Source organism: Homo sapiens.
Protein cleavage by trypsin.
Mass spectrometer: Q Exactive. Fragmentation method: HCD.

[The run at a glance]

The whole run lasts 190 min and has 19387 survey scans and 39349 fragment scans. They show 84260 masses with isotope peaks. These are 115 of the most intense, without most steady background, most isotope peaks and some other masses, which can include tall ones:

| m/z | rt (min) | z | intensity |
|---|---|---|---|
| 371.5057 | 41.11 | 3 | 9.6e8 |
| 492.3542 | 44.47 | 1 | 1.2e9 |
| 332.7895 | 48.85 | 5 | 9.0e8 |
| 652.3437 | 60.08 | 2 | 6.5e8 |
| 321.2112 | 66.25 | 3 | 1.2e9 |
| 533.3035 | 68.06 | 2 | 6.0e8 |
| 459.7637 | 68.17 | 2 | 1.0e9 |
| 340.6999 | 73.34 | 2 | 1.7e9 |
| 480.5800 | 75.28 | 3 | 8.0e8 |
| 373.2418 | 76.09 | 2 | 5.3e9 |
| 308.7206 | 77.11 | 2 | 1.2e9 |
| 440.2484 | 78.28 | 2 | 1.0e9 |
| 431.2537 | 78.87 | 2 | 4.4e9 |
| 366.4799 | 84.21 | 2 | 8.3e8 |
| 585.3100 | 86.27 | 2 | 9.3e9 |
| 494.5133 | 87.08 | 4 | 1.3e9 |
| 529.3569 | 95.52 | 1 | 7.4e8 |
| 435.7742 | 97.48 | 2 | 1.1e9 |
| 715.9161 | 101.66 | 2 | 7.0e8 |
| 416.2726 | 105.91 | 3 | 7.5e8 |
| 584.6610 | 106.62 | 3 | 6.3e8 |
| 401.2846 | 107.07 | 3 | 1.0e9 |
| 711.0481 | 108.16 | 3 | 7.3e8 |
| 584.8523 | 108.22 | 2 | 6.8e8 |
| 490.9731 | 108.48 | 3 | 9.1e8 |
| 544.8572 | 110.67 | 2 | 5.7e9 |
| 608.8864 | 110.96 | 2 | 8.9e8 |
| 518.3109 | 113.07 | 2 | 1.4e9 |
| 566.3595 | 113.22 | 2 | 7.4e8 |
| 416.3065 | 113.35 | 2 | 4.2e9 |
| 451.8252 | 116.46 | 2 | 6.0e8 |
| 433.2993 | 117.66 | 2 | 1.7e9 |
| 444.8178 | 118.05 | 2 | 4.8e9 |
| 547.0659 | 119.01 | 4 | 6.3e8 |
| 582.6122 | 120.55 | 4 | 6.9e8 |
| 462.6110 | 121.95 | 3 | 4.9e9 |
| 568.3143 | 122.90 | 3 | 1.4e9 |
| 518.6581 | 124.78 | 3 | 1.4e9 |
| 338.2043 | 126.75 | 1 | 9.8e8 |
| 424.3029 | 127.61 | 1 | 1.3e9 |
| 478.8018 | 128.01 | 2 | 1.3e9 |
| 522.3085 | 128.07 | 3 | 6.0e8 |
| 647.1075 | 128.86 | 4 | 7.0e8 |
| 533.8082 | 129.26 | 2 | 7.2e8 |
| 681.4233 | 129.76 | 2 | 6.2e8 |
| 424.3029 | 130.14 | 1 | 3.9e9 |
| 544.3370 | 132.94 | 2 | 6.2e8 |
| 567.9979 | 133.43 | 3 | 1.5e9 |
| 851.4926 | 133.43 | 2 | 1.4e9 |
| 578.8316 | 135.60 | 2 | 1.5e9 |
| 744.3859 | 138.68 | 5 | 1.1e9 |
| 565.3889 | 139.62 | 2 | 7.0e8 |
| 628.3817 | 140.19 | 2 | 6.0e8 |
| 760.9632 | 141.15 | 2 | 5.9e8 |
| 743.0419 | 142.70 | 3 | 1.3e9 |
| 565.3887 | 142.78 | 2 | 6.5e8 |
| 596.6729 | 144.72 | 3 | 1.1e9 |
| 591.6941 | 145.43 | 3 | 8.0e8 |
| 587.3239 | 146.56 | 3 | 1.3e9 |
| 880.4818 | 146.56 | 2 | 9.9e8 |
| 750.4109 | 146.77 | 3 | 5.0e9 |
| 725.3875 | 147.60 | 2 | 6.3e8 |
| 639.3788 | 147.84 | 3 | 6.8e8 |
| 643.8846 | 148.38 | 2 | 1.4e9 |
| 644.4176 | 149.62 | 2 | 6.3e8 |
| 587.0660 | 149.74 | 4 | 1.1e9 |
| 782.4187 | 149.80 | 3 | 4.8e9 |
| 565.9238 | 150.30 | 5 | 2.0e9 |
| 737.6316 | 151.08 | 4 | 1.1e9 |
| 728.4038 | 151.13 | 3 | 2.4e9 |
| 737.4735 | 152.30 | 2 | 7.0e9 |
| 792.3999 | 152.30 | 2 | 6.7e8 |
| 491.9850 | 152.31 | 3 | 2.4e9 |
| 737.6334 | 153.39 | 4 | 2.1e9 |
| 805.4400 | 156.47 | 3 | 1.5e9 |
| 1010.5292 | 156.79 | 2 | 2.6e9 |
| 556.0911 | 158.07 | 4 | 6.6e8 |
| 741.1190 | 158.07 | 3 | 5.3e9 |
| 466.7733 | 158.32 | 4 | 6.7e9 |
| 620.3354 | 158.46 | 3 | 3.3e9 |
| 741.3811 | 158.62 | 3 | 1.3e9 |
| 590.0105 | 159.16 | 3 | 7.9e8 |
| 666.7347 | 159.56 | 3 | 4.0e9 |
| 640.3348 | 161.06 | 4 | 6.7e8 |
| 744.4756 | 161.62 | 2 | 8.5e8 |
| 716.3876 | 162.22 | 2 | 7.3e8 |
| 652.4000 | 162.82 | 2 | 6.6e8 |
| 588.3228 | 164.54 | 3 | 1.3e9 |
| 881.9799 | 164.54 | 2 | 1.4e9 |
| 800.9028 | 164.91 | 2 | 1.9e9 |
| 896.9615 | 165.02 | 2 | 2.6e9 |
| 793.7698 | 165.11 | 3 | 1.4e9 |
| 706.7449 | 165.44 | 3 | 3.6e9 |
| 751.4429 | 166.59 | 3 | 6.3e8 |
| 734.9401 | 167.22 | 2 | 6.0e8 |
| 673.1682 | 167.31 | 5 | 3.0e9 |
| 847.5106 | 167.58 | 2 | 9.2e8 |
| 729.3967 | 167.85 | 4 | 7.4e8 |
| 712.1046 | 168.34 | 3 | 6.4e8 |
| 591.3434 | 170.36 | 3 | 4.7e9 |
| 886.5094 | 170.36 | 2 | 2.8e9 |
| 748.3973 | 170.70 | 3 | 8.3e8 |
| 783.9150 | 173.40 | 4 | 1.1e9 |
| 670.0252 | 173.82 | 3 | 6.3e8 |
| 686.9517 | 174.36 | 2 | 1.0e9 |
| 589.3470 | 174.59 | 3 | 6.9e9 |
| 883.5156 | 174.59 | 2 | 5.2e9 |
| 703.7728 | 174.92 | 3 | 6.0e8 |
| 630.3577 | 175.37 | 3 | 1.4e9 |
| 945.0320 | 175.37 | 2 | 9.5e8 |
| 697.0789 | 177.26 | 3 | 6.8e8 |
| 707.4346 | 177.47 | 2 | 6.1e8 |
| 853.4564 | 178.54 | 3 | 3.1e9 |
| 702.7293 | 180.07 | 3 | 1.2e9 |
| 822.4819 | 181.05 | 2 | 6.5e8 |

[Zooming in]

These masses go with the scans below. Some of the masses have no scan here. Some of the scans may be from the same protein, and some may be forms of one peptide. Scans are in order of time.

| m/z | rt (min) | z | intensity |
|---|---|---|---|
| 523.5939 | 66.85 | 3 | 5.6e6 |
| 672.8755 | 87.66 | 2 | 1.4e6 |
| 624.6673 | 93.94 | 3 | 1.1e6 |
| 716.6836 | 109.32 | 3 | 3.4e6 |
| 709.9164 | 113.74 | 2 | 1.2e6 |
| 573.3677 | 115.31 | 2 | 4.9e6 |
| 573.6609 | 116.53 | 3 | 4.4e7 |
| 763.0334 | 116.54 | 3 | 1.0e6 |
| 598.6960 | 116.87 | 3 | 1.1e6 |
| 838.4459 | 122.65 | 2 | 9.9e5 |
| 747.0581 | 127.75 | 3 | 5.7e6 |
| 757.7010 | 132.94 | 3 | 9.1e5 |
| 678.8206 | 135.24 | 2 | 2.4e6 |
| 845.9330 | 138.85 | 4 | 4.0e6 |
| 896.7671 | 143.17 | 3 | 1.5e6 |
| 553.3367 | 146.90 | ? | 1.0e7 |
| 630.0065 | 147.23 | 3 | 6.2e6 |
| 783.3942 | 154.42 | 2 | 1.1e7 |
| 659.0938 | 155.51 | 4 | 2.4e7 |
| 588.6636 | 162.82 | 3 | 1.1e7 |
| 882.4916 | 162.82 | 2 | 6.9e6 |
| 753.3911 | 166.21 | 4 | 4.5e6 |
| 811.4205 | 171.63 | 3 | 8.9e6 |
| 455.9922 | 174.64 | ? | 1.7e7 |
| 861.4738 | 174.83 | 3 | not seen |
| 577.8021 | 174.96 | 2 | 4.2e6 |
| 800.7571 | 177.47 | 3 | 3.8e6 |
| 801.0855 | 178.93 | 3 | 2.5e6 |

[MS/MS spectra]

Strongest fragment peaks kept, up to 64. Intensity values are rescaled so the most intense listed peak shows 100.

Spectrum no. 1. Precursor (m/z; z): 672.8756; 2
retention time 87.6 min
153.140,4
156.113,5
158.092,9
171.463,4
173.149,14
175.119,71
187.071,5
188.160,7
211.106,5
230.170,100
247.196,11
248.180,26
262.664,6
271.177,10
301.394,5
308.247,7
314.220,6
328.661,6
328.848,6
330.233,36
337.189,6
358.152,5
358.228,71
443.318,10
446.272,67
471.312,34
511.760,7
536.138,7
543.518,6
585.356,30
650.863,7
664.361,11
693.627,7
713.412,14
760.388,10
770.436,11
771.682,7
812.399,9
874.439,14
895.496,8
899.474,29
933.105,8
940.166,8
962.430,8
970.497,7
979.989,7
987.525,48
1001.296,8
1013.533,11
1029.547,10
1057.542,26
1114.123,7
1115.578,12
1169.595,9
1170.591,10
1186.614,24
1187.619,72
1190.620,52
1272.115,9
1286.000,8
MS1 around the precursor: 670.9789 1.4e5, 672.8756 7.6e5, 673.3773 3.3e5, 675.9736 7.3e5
Leading candidate: (+229.16)-QLNQGEGTIR [99%]
From: Dual adapter for phosphotyrosine and 3-phosphotyrosine and 3-phosphoinositide (DAPP1, Q9UN19)
Peaks accounted for: 175.119 is y1+, 446.272 is y4+, 760.388 is y7+, 874.439 is y8+, 987.525 is y9+, 358.228 is b1+, 471.312 is b2+, 585.356 is b3+, 713.412 is b4+, 770.436 is b5+, 899.474 is b6+, 1057.542 is b8+, 158.092 is y1-NH3+, 271.177 is y2-NH3+, 970.497 is y9-NH3+, 330.233 is a1+, 443.318 is a2+, 1029.547 is a8+, 664.361 is precursor-NH3++, 187.071 is internal GE, 230.170 is tag ion

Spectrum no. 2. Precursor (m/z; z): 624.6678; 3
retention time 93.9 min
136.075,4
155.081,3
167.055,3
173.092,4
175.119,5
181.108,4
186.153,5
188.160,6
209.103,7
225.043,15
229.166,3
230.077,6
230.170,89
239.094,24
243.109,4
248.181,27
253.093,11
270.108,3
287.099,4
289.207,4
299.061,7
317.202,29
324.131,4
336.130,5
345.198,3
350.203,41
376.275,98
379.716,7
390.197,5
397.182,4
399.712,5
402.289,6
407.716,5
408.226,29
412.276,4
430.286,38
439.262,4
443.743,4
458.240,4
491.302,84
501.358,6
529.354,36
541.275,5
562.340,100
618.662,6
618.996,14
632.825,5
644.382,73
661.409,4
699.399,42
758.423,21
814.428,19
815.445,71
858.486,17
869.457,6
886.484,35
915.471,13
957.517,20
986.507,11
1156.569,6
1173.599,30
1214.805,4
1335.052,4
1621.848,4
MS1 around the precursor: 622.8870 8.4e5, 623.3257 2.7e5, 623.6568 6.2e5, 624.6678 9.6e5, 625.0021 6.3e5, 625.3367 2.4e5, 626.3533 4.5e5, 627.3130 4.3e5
Leading candidate: (+229.16)-SLVDNGAATDHADK(+229.16) [99%]
From: Protein TANC2 (TANC2, Q9HCD6)
Peaks accounted for: 376.275 is y1+, 491.302 is y2+, 562.340 is y3+, 699.399 is y4+, 350.203 is y4++, 814.428 is y5+, 407.716 is y5++, 915.471 is y6+, 458.240 is y6++, 986.507 is y7+, 317.202 is b1+, 430.286 is b2+, 529.354 is b3+, 644.382 is b4+, 758.423 is b5+, 815.445 is b6+, 886.484 is b7+, 957.517 is b8+, 1173.599 is b10+, 412.276 is b2-H2O+, 869.457 is b7-NH3+, 1156.569 is b10-NH3+, 289.207 is a1+, 402.289 is a2+, 501.358 is a3+, 858.486 is a7+, 618.662 is precursor-H2O+++, 618.996 is precursor-NH3+++, 155.081 is internal AT-H2O, 173.092 is internal AT, 181.108 is internal HA-CO, 209.103 is internal HA, 230.077 is internal DN, 243.109 is internal NGA, 253.093 is internal DH, 287.099 is internal DNG, 324.131 is internal DHA, 230.170 is tag ion

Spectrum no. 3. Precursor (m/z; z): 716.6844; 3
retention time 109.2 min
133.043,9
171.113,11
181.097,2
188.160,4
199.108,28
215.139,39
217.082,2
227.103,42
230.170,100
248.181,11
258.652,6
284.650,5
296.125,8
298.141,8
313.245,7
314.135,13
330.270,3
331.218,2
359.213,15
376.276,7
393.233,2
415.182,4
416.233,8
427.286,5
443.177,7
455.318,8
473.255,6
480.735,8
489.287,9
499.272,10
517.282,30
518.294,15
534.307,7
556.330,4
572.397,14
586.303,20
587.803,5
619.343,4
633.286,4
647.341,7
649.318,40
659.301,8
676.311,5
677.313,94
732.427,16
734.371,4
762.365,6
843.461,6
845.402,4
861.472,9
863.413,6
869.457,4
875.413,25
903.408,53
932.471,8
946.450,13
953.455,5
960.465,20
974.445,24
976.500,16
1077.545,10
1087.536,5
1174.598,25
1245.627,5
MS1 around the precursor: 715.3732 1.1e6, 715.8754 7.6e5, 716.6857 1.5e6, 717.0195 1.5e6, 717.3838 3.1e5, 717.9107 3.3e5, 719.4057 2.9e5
Leading candidate: (+229.16)-EGTC(+57.02)PEAPTDEC(+57.02)K(+229.16)PV [99%]
From: Serotransferrin (TF, P02787)
Peaks accounted for: 215.139 is y2+, 572.397 is y3+, 732.427 is y4+, 861.472 is y5+, 976.500 is y6+, 1077.545 is y7+, 1174.598 is y8+, 587.803 is y8++, 1245.627 is y9+, 359.213 is b1+, 416.233 is b2+, 517.282 is b3+, 677.313 is b4+, 903.408 is b6+, 974.445 is b7+, 843.461 is y5-H2O+, 499.272 is b3-H2O+, 659.301 is b4-H2O+, 331.218 is a1+, 489.287 is a3+, 649.318 is a4+, 875.413 is a6+, 946.450 is a7+, 171.113 is internal PT-CO, 181.097 is internal PT-H2O, 199.108 is internal PT, 217.082 is internal TD, 227.103 is internal PE, 296.125 is internal PTD-H2O, 298.141 is internal PEA, 314.135 is internal PTD, 443.177 is internal PTDE, 455.318 is internal K(+229.16)P, 518.294 is internal C(+57.02)K(+229.16), 647.341 is internal EC(+57.02)K(+229.16), 762.365 is internal DEC(+57.02)K(+229.16), 960.465 is internal PTDEC(+57.02)K(+229.16), 133.043 is immonium C(cam), 230.170 is tag ion

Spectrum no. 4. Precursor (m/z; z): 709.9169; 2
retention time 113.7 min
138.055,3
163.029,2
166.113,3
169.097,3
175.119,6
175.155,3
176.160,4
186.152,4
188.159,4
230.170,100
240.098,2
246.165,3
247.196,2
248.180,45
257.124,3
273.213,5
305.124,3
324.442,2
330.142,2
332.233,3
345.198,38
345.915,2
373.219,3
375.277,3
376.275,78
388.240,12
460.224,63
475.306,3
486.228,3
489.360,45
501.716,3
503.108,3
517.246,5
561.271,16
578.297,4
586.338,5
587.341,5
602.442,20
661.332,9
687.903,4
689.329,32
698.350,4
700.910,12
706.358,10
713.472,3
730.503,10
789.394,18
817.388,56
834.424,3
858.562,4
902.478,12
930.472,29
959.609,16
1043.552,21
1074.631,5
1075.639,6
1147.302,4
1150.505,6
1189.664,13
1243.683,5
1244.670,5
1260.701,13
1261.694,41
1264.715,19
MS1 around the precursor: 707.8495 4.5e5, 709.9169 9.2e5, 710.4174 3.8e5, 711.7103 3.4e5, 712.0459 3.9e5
Leading candidate: (+229.16)-DDTQQILK(+229.16) [99%]
From: N-myc-interactor (NMI, Q13287)
Peaks accounted for: 376.275 is y1+, 489.360 is y2+, 602.442 is y3+, 730.503 is y4+, 858.562 is y5+, 959.609 is y6+, 1074.631 is y7+, 345.198 is b1+, 460.224 is b2+, 561.271 is b3+, 689.329 is b4+, 817.388 is b5+, 930.472 is b6+, 1043.552 is b7+, 713.472 is y4-NH3+, 661.332 is a4+, 789.394 is a5+, 902.478 is a6+, 700.910 is precursor-H2O++, 257.124 is internal QQ, 230.170 is tag ion, 1075.639 is y7+ iso1

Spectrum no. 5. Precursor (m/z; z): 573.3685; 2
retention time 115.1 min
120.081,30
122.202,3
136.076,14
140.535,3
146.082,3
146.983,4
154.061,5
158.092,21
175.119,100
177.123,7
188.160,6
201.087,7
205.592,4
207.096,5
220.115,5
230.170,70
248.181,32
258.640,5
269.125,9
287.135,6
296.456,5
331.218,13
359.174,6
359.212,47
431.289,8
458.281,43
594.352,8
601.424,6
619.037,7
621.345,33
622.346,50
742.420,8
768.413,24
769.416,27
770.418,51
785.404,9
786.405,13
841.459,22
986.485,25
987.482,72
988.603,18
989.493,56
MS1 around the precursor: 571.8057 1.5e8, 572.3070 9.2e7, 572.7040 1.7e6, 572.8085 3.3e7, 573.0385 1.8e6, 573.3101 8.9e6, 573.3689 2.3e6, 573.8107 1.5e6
Leading candidate: unidentified

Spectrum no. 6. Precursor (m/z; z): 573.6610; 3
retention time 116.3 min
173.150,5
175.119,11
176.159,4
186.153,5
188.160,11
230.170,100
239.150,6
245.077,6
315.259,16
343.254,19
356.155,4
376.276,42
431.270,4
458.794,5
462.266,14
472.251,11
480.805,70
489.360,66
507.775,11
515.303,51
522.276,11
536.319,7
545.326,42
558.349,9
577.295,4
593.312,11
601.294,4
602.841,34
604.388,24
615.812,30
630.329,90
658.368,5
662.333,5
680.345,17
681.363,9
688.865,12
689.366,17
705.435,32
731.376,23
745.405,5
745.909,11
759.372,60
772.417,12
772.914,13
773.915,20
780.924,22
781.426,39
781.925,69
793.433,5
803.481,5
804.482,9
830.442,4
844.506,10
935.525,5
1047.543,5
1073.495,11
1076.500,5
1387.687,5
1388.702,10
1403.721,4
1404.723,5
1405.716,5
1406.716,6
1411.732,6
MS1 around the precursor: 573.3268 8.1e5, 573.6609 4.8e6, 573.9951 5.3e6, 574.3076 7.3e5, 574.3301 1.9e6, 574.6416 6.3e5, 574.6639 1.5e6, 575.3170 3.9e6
Leading candidate: (+229.16)-LGDDEVRTDLK(+229.16) [99%]
From: Caprin-1 (CAPRIN1, Q14444)
Peaks accounted for: 376.276 is y1+, 489.360 is y2+, 604.388 is y3+, 705.435 is y4+, 431.270 is y5++, 480.805 is y6++, 545.326 is y7++, 602.841 is y8++, 688.865 is y10++, 343.254 is b1+, 515.303 is b3+, 630.329 is b4+, 759.372 is b5+, 507.775 is b7++, 615.812 is b9++, 844.506 is y5-NH3+, 536.319 is y7-H2O++, 680.345 is y10-NH3++, 315.259 is a1+, 731.376 is a5+, 245.077 is internal DE, 472.251 is internal VRTD, 230.170 is tag ion, 689.366 is y10++ iso1

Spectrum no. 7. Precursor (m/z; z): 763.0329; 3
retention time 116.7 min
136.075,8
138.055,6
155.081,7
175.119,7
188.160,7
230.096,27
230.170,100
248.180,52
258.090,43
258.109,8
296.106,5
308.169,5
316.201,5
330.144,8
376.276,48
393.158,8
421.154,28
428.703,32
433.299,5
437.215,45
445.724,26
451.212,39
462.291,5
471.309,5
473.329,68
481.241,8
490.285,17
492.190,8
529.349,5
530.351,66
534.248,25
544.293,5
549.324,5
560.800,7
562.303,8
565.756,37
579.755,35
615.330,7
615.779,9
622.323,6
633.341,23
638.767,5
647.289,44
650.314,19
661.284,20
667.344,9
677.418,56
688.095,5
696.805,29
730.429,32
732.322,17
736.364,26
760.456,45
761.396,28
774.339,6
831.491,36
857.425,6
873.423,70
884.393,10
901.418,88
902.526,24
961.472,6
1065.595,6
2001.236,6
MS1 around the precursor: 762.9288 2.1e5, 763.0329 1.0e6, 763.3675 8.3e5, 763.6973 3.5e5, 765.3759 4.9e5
Leading candidate: (+229.16)-PYC(+57.02)NHPC(+57.02)YAAM(+15.99)FGPK(+229.16) [99%]
From: Cysteine-rich protein 1 (CRIP1, P50238)
Peaks accounted for: 376.276 is y1+, 473.329 is y2+, 530.351 is y3+, 677.418 is y4+, 490.285 is b2+, 650.314 is b3+, 901.418 is b5+, 451.212 is b5++, 579.755 is b7++, 661.284 is b8++, 696.805 is b9++, 732.322 is b10++, 760.456 is y5-CH4SO+, 831.491 is y6-CH4SO+, 902.526 is y7-CH4SO+, 1065.595 is y8-CH4SO+, 884.393 is b5-NH3+, 462.291 is a2+, 622.323 is a3+, 873.423 is a5+, 421.154 is internal PC(+57.02)Y, 492.190 is internal PC(+57.02)YA, 136.075 is immonium Y, 230.170 is tag ion

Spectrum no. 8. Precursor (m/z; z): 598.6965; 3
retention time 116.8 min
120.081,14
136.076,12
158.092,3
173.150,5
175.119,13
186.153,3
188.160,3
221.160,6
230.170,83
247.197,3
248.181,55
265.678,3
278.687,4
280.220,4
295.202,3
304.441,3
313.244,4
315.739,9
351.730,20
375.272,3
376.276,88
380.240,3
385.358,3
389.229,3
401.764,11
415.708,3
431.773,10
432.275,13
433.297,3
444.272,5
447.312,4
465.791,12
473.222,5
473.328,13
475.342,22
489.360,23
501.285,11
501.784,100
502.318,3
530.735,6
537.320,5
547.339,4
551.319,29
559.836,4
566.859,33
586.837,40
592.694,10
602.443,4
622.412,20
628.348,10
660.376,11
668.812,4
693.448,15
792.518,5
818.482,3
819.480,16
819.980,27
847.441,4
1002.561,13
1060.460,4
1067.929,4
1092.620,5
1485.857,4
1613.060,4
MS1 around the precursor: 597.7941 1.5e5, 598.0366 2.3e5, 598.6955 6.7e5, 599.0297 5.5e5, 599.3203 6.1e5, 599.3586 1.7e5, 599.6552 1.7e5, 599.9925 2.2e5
Leading candidate: (+229.16)-K(+229.16)DGAGDVAFVK(+229.16) [99%]
From: Serotransferrin (TF, P02787)
Peaks accounted for: 376.276 is y1+, 475.342 is y2+, 622.412 is y3+, 693.448 is y4+, 792.518 is y5+, 1092.620 is y9+, 351.730 is b2++, 380.240 is b3++, 444.272 is b5++, 1002.561 is b6+, 501.784 is b6++, 551.319 is b7++, 586.837 is b8++, 660.376 is b9++, 592.694 is precursor-H2O+++, 120.081 is immonium F, 230.170 is tag ion

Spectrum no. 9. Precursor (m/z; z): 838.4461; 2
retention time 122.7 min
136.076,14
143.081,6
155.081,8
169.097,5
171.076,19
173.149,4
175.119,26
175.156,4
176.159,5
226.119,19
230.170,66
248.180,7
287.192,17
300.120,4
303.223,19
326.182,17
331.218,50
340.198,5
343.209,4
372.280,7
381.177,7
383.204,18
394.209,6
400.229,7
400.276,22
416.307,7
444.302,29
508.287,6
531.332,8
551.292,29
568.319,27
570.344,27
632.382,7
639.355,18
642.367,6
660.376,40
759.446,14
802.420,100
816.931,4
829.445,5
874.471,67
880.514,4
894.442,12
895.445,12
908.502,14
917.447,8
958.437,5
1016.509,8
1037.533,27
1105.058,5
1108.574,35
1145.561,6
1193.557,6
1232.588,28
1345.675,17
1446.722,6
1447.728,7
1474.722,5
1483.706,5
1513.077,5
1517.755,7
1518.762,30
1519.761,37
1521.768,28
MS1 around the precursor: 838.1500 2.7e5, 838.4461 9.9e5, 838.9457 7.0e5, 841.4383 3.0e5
Leading candidate: (+229.16)-TLSEVDYAPAGPAR [99%]
From: Phosphatidylinositol 3,4,5-trisphosphate 5-phosphatase 2 (INPPL1, O15357)
Peaks accounted for: 175.119 is y1+, 343.209 is y3+, 400.229 is y4+, 568.319 is y6+, 639.355 is y7+, 802.420 is y8+, 917.447 is y9+, 1016.509 is y10+, 1145.561 is y11+, 1232.588 is y12+, 1345.675 is y13+, 331.218 is b1+, 444.302 is b2+, 531.332 is b3+, 660.376 is b4+, 759.446 is b5+, 874.471 is b6+, 1037.533 is b7+, 1108.574 is b8+, 326.182 is y3-NH3+, 383.204 is y4-NH3+, 551.292 is y6-NH3+, 642.367 is b4-H2O+, 303.223 is a1+, 416.307 is a2+, 632.382 is a4+, 829.445 is precursor-H2O++, 155.081 is internal GP, 169.097 is internal AP, 226.119 is internal PAG, 394.209 is internal PAGPA, 136.076 is immonium Y, 230.170 is tag ion

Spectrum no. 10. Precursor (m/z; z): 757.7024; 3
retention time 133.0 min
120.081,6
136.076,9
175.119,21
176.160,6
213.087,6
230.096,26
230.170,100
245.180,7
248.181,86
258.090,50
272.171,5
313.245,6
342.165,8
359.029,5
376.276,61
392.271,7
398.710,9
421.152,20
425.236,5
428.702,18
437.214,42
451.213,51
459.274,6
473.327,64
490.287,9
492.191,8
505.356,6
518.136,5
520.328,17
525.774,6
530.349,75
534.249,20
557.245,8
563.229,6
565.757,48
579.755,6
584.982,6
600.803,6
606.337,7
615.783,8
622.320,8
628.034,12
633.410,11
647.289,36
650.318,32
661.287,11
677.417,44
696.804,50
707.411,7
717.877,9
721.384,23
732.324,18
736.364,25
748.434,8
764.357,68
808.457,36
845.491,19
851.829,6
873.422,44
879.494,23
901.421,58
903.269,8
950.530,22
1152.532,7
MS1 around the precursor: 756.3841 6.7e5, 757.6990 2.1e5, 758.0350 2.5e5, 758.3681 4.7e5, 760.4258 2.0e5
Relative to scan 7, this peptide measures about 15.99 Da lighter. Shared peaks include that scan's b7++, b8++, b9++, b10++, y1+, y2+, y3+ and y4+.
Leading candidate: (+229.16)-PYC(+57.02)NHPC(+57.02)YAAMFGPK(+229.16) [99%]
From: Cysteine-rich protein 1 (CRIP1, P50238)
Peaks accounted for: 376.276 is y1+, 473.327 is y2+, 530.349 is y3+, 677.417 is y4+, 808.457 is y5+, 879.494 is y6+, 950.530 is y7+, 490.287 is b2+, 650.318 is b3+, 764.357 is b4+, 901.421 is b5+, 451.213 is b5++, 579.755 is b7++, 661.287 is b8++, 696.804 is b9++, 732.324 is b10++, 622.320 is a3+, 736.364 is a4+, 873.422 is a5+, 230.096 is internal PC(+57.02)-CO, 258.090 is internal PC(+57.02), 421.152 is internal PC(+57.02)Y, 492.191 is internal PC(+57.02)YA, 563.229 is internal PC(+57.02)YAA, 120.081 is immonium F, 136.076 is immonium Y, 230.170 is tag ion

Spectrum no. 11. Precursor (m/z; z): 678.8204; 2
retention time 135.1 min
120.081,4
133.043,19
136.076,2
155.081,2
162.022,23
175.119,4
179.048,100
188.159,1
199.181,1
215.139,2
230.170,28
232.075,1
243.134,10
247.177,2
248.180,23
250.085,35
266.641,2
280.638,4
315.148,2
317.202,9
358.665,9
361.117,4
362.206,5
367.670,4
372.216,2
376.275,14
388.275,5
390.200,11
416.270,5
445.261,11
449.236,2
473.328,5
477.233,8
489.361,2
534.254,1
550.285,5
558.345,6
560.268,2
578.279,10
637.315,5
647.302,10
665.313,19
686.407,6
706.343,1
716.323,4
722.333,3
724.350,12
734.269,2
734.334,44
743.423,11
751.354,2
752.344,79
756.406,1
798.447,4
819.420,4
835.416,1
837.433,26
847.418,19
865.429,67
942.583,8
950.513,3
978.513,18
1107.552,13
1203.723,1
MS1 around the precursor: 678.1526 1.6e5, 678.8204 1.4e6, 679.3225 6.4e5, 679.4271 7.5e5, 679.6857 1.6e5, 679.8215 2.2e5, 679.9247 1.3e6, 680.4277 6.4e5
Leading candidate: (+229.16)-C(+57.02)STSSLLEAC(+57.02) [99%]
From: Serotransferrin (TF, P02787)
Peaks accounted for: 179.048 is y1+, 250.085 is y2+, 390.200 is b1+, 477.233 is b2+, 578.279 is b3+, 665.313 is b4+, 752.344 is b5+, 865.429 is b6+, 978.513 is b7+, 1107.552 is b8+, 232.075 is y2-H2O+, 361.117 is y3-H2O+, 560.268 is b3-H2O+, 647.302 is b4-H2O+, 734.334 is b5-H2O+, 847.418 is b6-H2O+, 362.206 is a1+, 449.236 is a2+, 550.285 is a3+, 637.315 is a4+, 724.350 is a5+, 837.433 is a6+, 950.513 is a7+, 215.139 is internal LE-CO, 243.134 is internal LE, 133.043 is immonium C(cam), 230.170 is tag ion

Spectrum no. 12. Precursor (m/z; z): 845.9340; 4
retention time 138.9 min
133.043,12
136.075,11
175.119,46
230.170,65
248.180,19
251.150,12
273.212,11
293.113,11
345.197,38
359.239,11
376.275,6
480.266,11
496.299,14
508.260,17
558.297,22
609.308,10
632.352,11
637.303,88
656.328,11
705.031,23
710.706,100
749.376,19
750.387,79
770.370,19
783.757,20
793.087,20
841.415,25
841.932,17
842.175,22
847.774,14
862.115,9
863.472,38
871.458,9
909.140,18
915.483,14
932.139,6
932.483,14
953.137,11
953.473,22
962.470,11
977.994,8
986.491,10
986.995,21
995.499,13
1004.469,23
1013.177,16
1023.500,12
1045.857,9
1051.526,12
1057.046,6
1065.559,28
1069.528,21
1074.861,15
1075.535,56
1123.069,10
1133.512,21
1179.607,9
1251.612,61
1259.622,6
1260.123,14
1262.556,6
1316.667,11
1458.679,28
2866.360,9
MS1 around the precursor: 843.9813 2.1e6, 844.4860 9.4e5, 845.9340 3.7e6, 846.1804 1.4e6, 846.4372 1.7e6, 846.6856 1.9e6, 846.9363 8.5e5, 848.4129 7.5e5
Leading candidate: (+229.16)-DYELLC(+57.02)LDGTRK(+229.16)PVEEYANC(+57.02)HLAR [99%]
From: Serotransferrin (TF, P02787)
Peaks accounted for: 175.119 is y1+, 359.239 is y3+, 496.299 is y4+, 656.328 is y5+, 770.370 is y6+, 841.415 is y7+, 1004.469 is y8+, 1133.512 is y9+, 1262.556 is y10+, 1458.679 is y12+, 1065.559 is y16++, 710.706 is y16+++, 1123.069 is y17++, 1179.607 is y18++, 1259.622 is y19++, 915.483 is y21+++, 345.197 is b1+, 508.260 is b2+, 637.303 is b3+, 750.387 is b4+, 863.472 is b5+, 1023.500 is b6+, 1251.612 is b8+, 793.087 is b16+++, 909.140 is b19+++, 962.470 is b20+++, 1045.857 is b22+++, 1069.528 is b23+++, 1057.046 is y16-NH3++, 480.266 is a2+, 609.308 is a3+, 995.499 is a6+, 251.150 is internal HL, 293.113 is internal YE, 133.043 is immonium C(cam), 136.075 is immonium Y, 230.170 is tag ion, 1260.123 is y19++ iso1

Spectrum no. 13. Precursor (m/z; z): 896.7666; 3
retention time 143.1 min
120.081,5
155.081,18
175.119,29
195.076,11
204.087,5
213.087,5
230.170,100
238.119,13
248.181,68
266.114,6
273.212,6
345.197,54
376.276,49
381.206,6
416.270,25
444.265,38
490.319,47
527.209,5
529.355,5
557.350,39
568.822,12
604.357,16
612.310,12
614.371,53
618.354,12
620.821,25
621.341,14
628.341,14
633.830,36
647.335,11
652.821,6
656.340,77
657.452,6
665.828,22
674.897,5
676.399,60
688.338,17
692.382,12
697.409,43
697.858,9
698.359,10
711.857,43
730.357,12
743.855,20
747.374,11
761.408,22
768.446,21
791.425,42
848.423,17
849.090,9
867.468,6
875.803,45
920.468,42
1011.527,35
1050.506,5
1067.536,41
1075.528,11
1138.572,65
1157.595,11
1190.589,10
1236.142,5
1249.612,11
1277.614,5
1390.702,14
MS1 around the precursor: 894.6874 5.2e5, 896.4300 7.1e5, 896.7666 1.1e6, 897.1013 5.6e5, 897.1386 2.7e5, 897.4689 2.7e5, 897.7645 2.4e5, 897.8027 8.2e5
Leading candidate: (+229.16)-DVLGM(+15.99)AQDEM(+15.99)AQAFEDWNK(+229.16) [90%]
From: 6-phosphogluconate dehydrogenase, decarboxylating (PGD, P52209)
Peaks accounted for: 376.276 is y1+, 490.319 is y2+, 676.399 is y3+, 791.425 is y4+, 920.468 is y5+, 1067.536 is y6+, 1138.572 is y7+, 345.197 is b1+, 444.265 is b2+, 557.350 is b3+, 614.371 is b4+, 761.408 is b5+, 1075.528 is b8+, 1050.506 is y6-NH3+, 1249.612 is y8-NH3+, 697.409 is b5-CH4SO+, 768.446 is b6-CH4SO+, 1011.527 is b8-CH4SO+, 416.270 is a2+, 529.355 is a3+, 120.081 is immonium F, 230.170 is tag ion

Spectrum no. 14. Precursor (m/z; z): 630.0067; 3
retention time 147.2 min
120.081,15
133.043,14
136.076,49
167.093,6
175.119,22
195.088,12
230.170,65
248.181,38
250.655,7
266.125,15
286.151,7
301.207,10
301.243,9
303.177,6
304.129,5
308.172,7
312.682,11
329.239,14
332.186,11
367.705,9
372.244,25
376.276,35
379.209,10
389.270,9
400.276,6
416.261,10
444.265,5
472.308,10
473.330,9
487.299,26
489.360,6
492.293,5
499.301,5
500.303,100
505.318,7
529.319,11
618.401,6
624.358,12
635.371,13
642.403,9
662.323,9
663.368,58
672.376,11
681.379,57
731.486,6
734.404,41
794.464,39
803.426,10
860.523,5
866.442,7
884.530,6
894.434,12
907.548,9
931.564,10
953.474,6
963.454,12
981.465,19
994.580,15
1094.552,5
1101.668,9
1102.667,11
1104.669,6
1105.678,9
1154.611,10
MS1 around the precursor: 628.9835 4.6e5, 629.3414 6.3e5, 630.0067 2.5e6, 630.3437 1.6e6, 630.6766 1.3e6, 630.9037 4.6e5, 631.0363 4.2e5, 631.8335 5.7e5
Leading candidate: (+229.16)-AAQYAC(+57.02)SLLGHALQR [99%]
From: Peroxisomal membrane protein 11B (PEX11B, O96011)
Peaks accounted for: 175.119 is y1+, 303.177 is y2+, 416.261 is y3+, 487.299 is y4+, 624.358 is y5+, 312.682 is y5++, 681.379 is y6+, 794.464 is y7+, 907.548 is y8+, 994.580 is y9+, 1154.611 is y10+, 301.207 is b1+, 372.244 is b2+, 500.303 is b3+, 663.368 is b4+, 734.404 is b5+, 894.434 is b6+, 981.465 is b7+, 1094.552 is b8+, 286.151 is y2-NH3+, 963.454 is b7-H2O+, 472.308 is a3+, 635.371 is a4+, 866.442 is a6+, 953.474 is a7+, 167.093 is internal GH-CO, 195.088 is internal GH, 266.125 is internal GHA, 308.172 is internal LGH, 379.209 is internal LGHA, 133.043 is immonium C(cam), 136.076 is immonium Y, 230.170 is tag ion
Probable co-eluting peptide: (+229.16)-VAELLEK(+229.16), 2+, precursor 630.40. Ions: 376.276 is y1+, 400.276 is b2+, 505.318 is y2+, 529.319 is b3+, 618.401 is y3+, 642.403 is b4+, 731.486 is y4+, 884.530 is b6+, 931.564 is y6+

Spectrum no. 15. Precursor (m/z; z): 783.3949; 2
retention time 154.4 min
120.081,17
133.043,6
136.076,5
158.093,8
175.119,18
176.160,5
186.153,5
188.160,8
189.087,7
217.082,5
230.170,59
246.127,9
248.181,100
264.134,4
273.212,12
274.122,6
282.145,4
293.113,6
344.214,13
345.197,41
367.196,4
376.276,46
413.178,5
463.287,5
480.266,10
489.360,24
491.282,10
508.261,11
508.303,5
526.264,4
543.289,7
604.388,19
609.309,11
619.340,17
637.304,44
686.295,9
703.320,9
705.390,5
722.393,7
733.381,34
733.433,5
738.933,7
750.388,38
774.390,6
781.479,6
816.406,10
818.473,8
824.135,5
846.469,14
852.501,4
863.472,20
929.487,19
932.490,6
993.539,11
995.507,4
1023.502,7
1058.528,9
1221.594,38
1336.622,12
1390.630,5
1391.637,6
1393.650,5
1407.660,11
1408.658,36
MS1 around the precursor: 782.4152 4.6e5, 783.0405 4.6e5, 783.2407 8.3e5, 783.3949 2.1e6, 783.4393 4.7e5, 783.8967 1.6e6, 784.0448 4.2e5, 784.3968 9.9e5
Against scan 12, this peptide measures about 1814.93 Da lighter. Shared peaks include scan 12's b1+, b2+, b3+, b4+, b5+, b6+ and y1+.
Leading candidate: (+229.16)-DYELLC(+57.02)LD(-18.01)GTR [85%] or none of these [15%]
From: Serotransferrin (TF, P02787)
Peaks accounted for: 175.119 is y1+, 543.289 is y5+, 703.320 is y6+, 816.406 is y7+, 929.487 is y8+, 1058.528 is y9+, 1221.594 is y10+, 345.197 is b1+, 508.261 is b2+, 637.304 is b3+, 750.388 is b4+, 863.472 is b5+, 1023.502 is b6+, 158.093 is y1-NH3+, 413.178 is y4-NH3+, 526.264 is y5-NH3+, 686.295 is y6-NH3+, 480.266 is a2+, 609.309 is a3+, 722.393 is a4+, 995.507 is a6+, 774.390 is precursor-H2O++, 133.043 is immonium C(cam), 136.076 is immonium Y, 230.170 is tag ion

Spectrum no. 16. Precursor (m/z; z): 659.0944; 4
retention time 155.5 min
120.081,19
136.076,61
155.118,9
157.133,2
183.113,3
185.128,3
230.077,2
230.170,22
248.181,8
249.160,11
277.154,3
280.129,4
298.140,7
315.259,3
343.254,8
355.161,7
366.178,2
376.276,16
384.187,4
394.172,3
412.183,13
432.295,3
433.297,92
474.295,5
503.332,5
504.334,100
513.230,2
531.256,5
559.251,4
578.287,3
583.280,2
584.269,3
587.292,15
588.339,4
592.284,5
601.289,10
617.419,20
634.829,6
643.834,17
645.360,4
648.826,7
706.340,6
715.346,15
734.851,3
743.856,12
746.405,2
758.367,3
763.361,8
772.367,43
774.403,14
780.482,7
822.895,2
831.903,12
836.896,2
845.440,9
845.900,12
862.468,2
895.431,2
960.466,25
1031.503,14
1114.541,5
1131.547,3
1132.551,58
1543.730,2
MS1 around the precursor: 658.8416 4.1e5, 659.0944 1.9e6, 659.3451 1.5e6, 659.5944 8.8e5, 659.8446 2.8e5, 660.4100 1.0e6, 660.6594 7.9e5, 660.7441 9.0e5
Leading candidate: (+229.16)-IMNGEADAM(+15.99)SLDGGFVYIAGK(+229.16) [90%]
From: Serotransferrin (TF, P02787)
Peaks accounted for: 376.276 is y1+, 433.297 is y2+, 504.334 is y3+, 617.419 is y4+, 780.482 is y5+, 343.254 is b1+, 474.295 is b2+, 588.339 is b3+, 645.360 is b4+, 774.403 is b5+, 845.440 is b6+, 960.466 is b7+, 1031.503 is b8+, 1114.541 is b9-CH4SO+, 1543.730 is b14-CH4SO+, 315.259 is a1+, 746.405 is a5+, 157.133 is internal IA-CO, 185.128 is internal IA, 230.077 is internal DGG, 249.160 is internal YI-CO, 277.154 is internal YI, 120.081 is immonium F, 136.076 is immonium Y, 230.170 is tag ion

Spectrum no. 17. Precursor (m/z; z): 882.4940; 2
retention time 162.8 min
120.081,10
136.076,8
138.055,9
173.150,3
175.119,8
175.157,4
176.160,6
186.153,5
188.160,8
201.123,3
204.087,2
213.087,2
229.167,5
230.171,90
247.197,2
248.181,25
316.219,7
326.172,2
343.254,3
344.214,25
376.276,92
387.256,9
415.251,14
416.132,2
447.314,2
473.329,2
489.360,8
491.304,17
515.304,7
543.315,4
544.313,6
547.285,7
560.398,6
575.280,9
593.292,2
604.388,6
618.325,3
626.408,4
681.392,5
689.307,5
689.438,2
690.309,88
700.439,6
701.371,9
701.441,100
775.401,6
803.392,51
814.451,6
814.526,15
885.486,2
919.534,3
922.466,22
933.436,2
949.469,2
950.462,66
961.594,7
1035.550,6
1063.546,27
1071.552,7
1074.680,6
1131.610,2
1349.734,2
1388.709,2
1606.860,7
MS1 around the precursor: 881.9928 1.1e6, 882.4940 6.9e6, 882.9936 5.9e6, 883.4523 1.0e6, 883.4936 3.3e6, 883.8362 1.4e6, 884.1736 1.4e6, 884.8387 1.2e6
Leading candidate: (+229.16)-NAC(+57.02)DLFIPLDK(+229.16) [99%]
From: Peroxisomal membrane protein 11B (PEX11B, O96011)
Peaks accounted for: 376.276 is y1+, 491.304 is y2+, 604.388 is y3+, 701.441 is y4+, 814.526 is y5+, 961.594 is y6+, 1074.680 is y7+, 1349.734 is y9+, 344.214 is b1+, 415.251 is b2+, 575.280 is b3+, 690.309 is b4+, 803.392 is b5+, 950.462 is b6+, 1063.546 is b7+, 1388.709 is b10+, 933.436 is b6-NH3+, 316.219 is a1+, 387.256 is a2+, 547.285 is a3+, 775.401 is a5+, 922.466 is a6+, 1035.550 is a7+, 326.172 is internal PLD, 120.081 is immonium F, 230.171 is tag ion

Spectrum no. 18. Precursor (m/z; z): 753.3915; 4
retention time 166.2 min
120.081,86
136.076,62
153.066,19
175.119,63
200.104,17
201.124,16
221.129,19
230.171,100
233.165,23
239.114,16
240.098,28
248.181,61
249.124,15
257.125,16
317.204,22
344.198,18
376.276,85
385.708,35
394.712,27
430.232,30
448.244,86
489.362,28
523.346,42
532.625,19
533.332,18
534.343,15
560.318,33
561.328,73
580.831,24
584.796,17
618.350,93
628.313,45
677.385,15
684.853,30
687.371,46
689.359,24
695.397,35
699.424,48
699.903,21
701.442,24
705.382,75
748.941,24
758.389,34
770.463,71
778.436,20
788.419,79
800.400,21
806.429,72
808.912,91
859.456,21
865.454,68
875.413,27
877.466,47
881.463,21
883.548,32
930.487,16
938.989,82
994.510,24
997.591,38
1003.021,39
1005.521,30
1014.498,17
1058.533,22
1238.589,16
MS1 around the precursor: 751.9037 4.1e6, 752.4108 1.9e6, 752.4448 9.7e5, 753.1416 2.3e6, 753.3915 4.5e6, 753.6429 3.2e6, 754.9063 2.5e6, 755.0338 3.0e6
Leading candidate: (+229.16)-SMIGSTAQQFLTFLSHRGEETGNIR via the M+1 peak [99%]
From: Phosphatidylinositol 3,4,5-trisphosphate 5-phosphatase 2 (INPPL1, O15357)
Peaks accounted for: 175.119 is y1+, 560.318 is y5+, 689.359 is y6+, 584.796 is y10++, 628.313 is y11++, 684.853 is y12++, 758.389 is y13++, 808.912 is y14++, 865.454 is y15++, 938.989 is y16++, 1003.021 is y17++, 317.204 is b1+, 448.244 is b2+, 561.328 is b3+, 618.350 is b4+, 705.382 is b5+, 806.429 is b6+, 877.466 is b7+, 1005.521 is b8+, 1014.498 is y9-NH3+, 1238.589 is y11-NH3+, 994.510 is y17-NH3++, 1058.533 is y18-NH3++, 430.232 is b2-H2O+, 687.371 is b5-H2O+, 788.419 is b6-H2O+, 859.456 is b7-H2O+, 533.332 is a3+, 677.385 is a5+, 778.436 is a6+, 200.104 is internal AQ, 201.124 is internal LS, 221.129 is internal TF-CO, 249.124 is internal TF, 257.125 is internal QQ, 120.081 is immonium F, 230.171 is tag ion

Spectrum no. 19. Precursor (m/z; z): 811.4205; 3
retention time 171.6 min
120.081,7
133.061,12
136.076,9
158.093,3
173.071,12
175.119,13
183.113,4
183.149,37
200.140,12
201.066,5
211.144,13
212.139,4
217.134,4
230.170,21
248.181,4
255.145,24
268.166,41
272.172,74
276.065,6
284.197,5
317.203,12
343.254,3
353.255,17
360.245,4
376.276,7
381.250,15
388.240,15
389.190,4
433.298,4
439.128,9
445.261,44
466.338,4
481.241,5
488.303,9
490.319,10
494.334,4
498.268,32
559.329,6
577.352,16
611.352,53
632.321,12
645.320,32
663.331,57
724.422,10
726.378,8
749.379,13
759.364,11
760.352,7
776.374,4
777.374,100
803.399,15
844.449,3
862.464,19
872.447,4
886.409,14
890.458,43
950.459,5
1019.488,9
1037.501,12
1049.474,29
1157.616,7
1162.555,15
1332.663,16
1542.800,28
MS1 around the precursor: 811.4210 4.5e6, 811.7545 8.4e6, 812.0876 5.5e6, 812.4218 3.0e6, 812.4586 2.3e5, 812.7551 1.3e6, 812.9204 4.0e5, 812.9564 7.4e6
Leading candidate: (+229.16)-SAGW(+31.99)NIPIGLLYC(+57.02)DLPEPR [90%]
From: Serotransferrin (TF, P02787)
Peaks accounted for: 175.119 is y1+, 272.172 is y2+, 498.268 is y4+, 611.352 is y5+, 726.378 is y6+, 886.409 is y7+, 1049.474 is y8+, 1162.555 is y9+, 1332.663 is y11+, 1542.800 is y13+, 317.203 is b1+, 388.240 is b2+, 445.261 is b3+, 663.331 is b4+, 777.374 is b5+, 890.458 is b6+, 1157.616 is b9+, 158.093 is y1-NH3+, 255.145 is y2-NH3+, 481.241 is y4-NH3+, 645.320 is b4-H2O+, 759.364 is b5-H2O+, 760.352 is b5-NH3+, 872.447 is b6-H2O+, 360.245 is a2+, 749.379 is a5+, 862.464 is a6+, 183.149 is internal IP-CO, 211.144 is internal IP, 268.166 is internal PIG, 276.065 is internal C(+57.02)D, 284.197 is internal IGL, 381.250 is internal IPIG, 439.128 is internal YC(+57.02)D, 494.334 is internal PIGLL, 136.076 is immonium Y, 230.170 is tag ion

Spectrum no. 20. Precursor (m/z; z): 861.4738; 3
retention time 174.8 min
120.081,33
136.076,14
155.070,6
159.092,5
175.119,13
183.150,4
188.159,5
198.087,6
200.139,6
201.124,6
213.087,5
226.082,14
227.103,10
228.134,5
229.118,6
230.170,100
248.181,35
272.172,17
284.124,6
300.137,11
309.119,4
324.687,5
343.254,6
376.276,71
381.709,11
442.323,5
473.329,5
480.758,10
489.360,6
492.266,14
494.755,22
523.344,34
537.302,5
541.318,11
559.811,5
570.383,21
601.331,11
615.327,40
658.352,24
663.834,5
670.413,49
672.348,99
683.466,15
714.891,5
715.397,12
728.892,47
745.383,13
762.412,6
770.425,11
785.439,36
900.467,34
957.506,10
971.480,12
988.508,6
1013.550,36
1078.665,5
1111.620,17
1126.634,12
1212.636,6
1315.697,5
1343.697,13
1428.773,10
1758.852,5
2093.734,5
Leading candidate: (+229.16)-FDRNPELQNLLLDDFFK(+229.16) [99%]
From: 6-phosphogluconate dehydrogenase, decarboxylating (PGD, P52209)
Peaks accounted for: 376.276 is y1+, 523.344 is y2+, 670.413 is y3+, 785.439 is y4+, 900.467 is y5+, 1013.550 is y6+, 1126.634 is y7+, 492.266 is b2+, 324.687 is b3++, 762.412 is b4+, 381.709 is b4++, 988.508 is b6+, 494.755 is b6++, 615.327 is b8++, 1343.697 is b9+, 672.348 is b9++, 728.892 is b10++, 745.383 is b4-NH3+, 971.480 is b6-NH3+, 663.834 is b9-NH3++, 1315.697 is a9+, 200.139 is internal NL-CO, 201.124 is internal LD-CO, 227.103 is internal PE, 228.134 is internal NL, 229.118 is internal LD, 120.081 is immonium F, 230.170 is tag ion

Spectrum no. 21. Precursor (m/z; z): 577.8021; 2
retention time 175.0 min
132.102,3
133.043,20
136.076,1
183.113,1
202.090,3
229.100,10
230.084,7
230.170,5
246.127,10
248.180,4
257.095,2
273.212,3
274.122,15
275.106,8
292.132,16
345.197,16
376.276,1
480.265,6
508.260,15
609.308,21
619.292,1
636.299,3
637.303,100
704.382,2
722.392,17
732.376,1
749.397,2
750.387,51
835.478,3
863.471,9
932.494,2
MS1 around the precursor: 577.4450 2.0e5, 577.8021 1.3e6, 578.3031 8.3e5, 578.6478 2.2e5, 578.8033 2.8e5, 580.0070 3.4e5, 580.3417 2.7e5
Against scan 12, the neutral mass is about 2226.12 Da lighter. Shared peaks include scan 12's b1+, b2+, b3+, b4+ and b5+.
Leading candidate: (+229.16)-DYELLC(+57.02)L [99%]
From: Serotransferrin (TF, P02787)
Peaks accounted for: 132.102 is y1+, 292.132 is y2+, 345.197 is b1+, 508.260 is b2+, 637.303 is b3+, 750.387 is b4+, 863.471 is b5+, 274.122 is y2-H2O+, 619.292 is b3-H2O+, 732.376 is b4-H2O+, 480.265 is a2+, 609.308 is a3+, 722.392 is a4+, 835.478 is a5+, 133.043 is immonium C(cam), 136.076 is immonium Y, 230.170 is tag ion

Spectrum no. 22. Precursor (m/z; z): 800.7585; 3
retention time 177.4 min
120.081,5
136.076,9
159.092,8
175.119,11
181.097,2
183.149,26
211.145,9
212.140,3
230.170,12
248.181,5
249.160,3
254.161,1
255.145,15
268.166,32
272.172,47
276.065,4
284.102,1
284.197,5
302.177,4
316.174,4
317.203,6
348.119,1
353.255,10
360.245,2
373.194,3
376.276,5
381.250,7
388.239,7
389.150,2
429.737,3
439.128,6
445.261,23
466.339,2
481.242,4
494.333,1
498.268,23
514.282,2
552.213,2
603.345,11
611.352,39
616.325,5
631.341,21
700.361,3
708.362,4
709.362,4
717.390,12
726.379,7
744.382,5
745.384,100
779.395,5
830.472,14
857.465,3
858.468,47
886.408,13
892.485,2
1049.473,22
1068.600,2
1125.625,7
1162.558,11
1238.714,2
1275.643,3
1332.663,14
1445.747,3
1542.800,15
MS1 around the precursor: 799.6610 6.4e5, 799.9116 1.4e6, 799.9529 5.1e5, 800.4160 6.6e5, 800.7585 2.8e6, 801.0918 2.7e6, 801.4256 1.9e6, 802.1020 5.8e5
Relative to scan 19, this peptide measures about 31.99 Da lighter. The peaks in common include scan 19's y4+, y5+, y6+, y7+, y8+, y9+, y11+ and y13+. Shifted by that mass: that scan's b4+ to 631.341, b5+ to 745.384, b6+ to 858.468, b9+ to 1125.625.
Leading candidate: (+229.16)-SAGWNIPIGLLYC(+57.02)DLPEPR [99%]
From: Serotransferrin (TF, P02787)
Peaks accounted for: 175.119 is y1+, 272.172 is y2+, 498.268 is y4+, 611.352 is y5+, 726.379 is y6+, 886.408 is y7+, 1049.473 is y8+, 1162.558 is y9+, 1275.643 is y10+, 1332.663 is y11+, 1445.747 is y12+, 1542.800 is y13+, 317.203 is b1+, 388.239 is b2+, 445.261 is b3+, 631.341 is b4+, 745.384 is b5+, 858.468 is b6+, 1068.600 is b8+, 1125.625 is b9+, 1238.714 is b10+, 254.161 is y2-H2O+, 255.145 is y2-NH3+, 481.242 is y4-NH3+, 708.362 is y6-H2O+, 360.245 is a2+, 603.345 is a4+, 717.390 is a5+, 830.472 is a6+, 183.149 is internal IP-CO, 211.145 is internal IP, 268.166 is internal PIG, 276.065 is internal C(+57.02)D, 284.197 is internal IGL, 381.250 is internal IPIG, 389.150 is internal C(+57.02)DL, 439.128 is internal YC(+57.02)D, 494.333 is internal PIGLL, 552.213 is internal LYC(+57.02)D, 136.076 is immonium Y, 159.092 is immonium W, 230.170 is tag ion

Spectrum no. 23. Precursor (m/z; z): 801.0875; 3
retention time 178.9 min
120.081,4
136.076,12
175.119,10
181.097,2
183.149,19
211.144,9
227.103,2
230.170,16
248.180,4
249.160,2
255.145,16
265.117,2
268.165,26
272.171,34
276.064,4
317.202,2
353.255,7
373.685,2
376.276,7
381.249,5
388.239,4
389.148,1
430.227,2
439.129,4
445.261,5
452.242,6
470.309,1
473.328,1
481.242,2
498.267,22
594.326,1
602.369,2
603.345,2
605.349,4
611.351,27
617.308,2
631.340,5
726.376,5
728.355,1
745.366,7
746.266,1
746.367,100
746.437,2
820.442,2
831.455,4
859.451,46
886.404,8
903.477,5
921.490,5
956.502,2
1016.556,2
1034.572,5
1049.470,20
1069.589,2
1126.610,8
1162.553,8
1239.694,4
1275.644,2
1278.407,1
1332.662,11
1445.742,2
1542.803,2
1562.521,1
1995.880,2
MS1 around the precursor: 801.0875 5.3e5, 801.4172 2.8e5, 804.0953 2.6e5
Relative to scan 22, this peptide measures about 0.99 Da heavier. Recurring here: that scan's y6+, y7+, y8+, y9+, y10+, y11+, y12+ and y13+. Shifted by that mass: scan 22's b5+ to 746.367, b6+ to 859.451, b8+ to 1069.589, b9+ to 1126.610, b10+ to 1239.694.
Leading candidate: (+229.16)-SAGWN(+0.98)IPIGLLYC(+57.02)DLPEPR [99%]
From: Serotransferrin (TF, P02787)
Peaks accounted for: 175.119 is y1+, 272.171 is y2+, 498.267 is y4+, 611.351 is y5+, 726.376 is y6+, 886.404 is y7+, 1049.470 is y8+, 1162.553 is y9+, 1275.644 is y10+, 1332.662 is y11+, 1445.742 is y12+, 1542.803 is y13+, 317.202 is b1+, 388.239 is b2+, 445.261 is b3+, 631.340 is b4+, 746.367 is b5+, 859.451 is b6+, 956.502 is b7+, 1069.589 is b8+, 1126.610 is b9+, 1239.694 is b10+, 255.145 is y2-NH3+, 481.242 is y4-NH3+, 594.326 is y5-NH3+, 728.355 is b5-H2O+, 603.345 is a4+, 831.455 is a6+, 183.149 is internal IP-CO, 211.144 is internal IP, 227.103 is internal PE, 268.165 is internal PIG, 276.064 is internal C(+57.02)D, 381.249 is internal IPIG, 389.148 is internal C(+57.02)DL, 439.129 is internal YC(+57.02)D, 136.076 is immonium Y, 230.170 is tag ion

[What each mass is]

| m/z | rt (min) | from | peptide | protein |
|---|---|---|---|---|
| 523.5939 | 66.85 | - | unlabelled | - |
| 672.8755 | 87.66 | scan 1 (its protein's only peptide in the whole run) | (+229.16)-QLNQGEGTIR | DAPP1 (rests on one peptide) |
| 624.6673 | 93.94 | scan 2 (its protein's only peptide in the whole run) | (+229.16)-SLVDNGAATDHADK(+229.16) | TANC2 (rests on one peptide) |
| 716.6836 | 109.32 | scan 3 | (+229.16)-EGTC(+57.02)PEAPTDEC(+57.02)K(+229.16)PV | TF |
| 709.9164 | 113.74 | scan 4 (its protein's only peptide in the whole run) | (+229.16)-DDTQQILK(+229.16) | NMI (rests on one peptide) |
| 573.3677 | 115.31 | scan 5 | unlabelled | - |
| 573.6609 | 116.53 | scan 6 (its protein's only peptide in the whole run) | (+229.16)-LGDDEVRTDLK(+229.16) | CAPRIN1 (rests on one peptide) |
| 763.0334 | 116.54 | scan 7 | (+229.16)-PYC(+57.02)NHPC(+57.02)YAAM(+15.99)FGPK(+229.16) | CRIP1 |
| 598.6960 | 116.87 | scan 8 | (+229.16)-K(+229.16)DGAGDVAFVK(+229.16) | TF |
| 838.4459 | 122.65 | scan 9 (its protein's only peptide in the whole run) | (+229.16)-TLSEVDYAPAGPAR | INPPL1 (rests on one peptide) |
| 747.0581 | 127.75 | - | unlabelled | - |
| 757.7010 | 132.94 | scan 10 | (+229.16)-PYC(+57.02)NHPC(+57.02)YAAMFGPK(+229.16) | CRIP1 |
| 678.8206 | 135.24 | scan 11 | (+229.16)-C(+57.02)STSSLLEAC(+57.02) | TF |
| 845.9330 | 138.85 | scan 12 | (+229.16)-DYELLC(+57.02)LDGTRK(+229.16)PVEEYANC(+57.02)HLAR | TF |
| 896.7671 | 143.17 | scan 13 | (+229.16)-DVLGM(+15.99)AQDEM(+15.99)AQAFEDWNK(+229.16) | PGD |
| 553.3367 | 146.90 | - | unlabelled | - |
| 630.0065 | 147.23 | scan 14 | (+229.16)-AAQYAC(+57.02)SLLGHALQR | PEX11B |
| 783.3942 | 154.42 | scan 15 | (+229.16)-DYELLC(+57.02)LD(-18.01)GTR | TF |
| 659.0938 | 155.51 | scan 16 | (+229.16)-IMNGEADAM(+15.99)SLDGGFVYIAGK(+229.16) | TF |
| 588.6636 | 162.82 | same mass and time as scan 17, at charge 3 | (+229.16)-NAC(+57.02)DLFIPLDK(+229.16) | PEX11B |
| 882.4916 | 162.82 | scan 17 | (+229.16)-NAC(+57.02)DLFIPLDK(+229.16) | PEX11B |
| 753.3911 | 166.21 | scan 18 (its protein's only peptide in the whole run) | (+229.16)-SMIGSTAQQFLTFLSHRGEETGNIR via the M+1 peak | INPPL1 (rests on one peptide) |
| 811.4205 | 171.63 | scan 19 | (+229.16)-SAGW(+31.99)NIPIGLLYC(+57.02)DLPEPR | TF |
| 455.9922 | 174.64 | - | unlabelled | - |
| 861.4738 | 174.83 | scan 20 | (+229.16)-FDRNPELQNLLLDDFFK(+229.16) | PGD |
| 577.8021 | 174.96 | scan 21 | (+229.16)-DYELLC(+57.02)L | TF |
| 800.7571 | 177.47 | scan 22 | (+229.16)-SAGWNIPIGLLYC(+57.02)DLPEPR | TF |
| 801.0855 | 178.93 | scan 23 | (+229.16)-SAGWN(+0.98)IPIGLLYC(+57.02)DLPEPR | TF |

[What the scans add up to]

- Scans 3, 8, 11, 12, 15, 16, 19, 21, 22 and 23: 8 peptides of Serotransferrin (TF, P02787). These scans cover residues 144-162, 215-225, 347-361, 400-420, 577-600 and 684-693 of its 698 residues.
- Scans 9 and 18: 2 peptides of Phosphatidylinositol 3,4,5-trisphosphate 5-phosphatase 2 (INPPL1, O15357). These scans cover residues 843-867 and 1129-1142 of its 1258 residues.
- Scans 13 and 20: 2 peptides of 6-phosphogluconate dehydrogenase, decarboxylating (PGD, P52209). These scans cover residues 207-225 and 380-396 of its 483 residues.
- Scans 14 and 17: 2 peptides of Peroxisomal membrane protein 11B (PEX11B, O96011). These scans cover residues 20-34 and 214-224 of its 259 residues.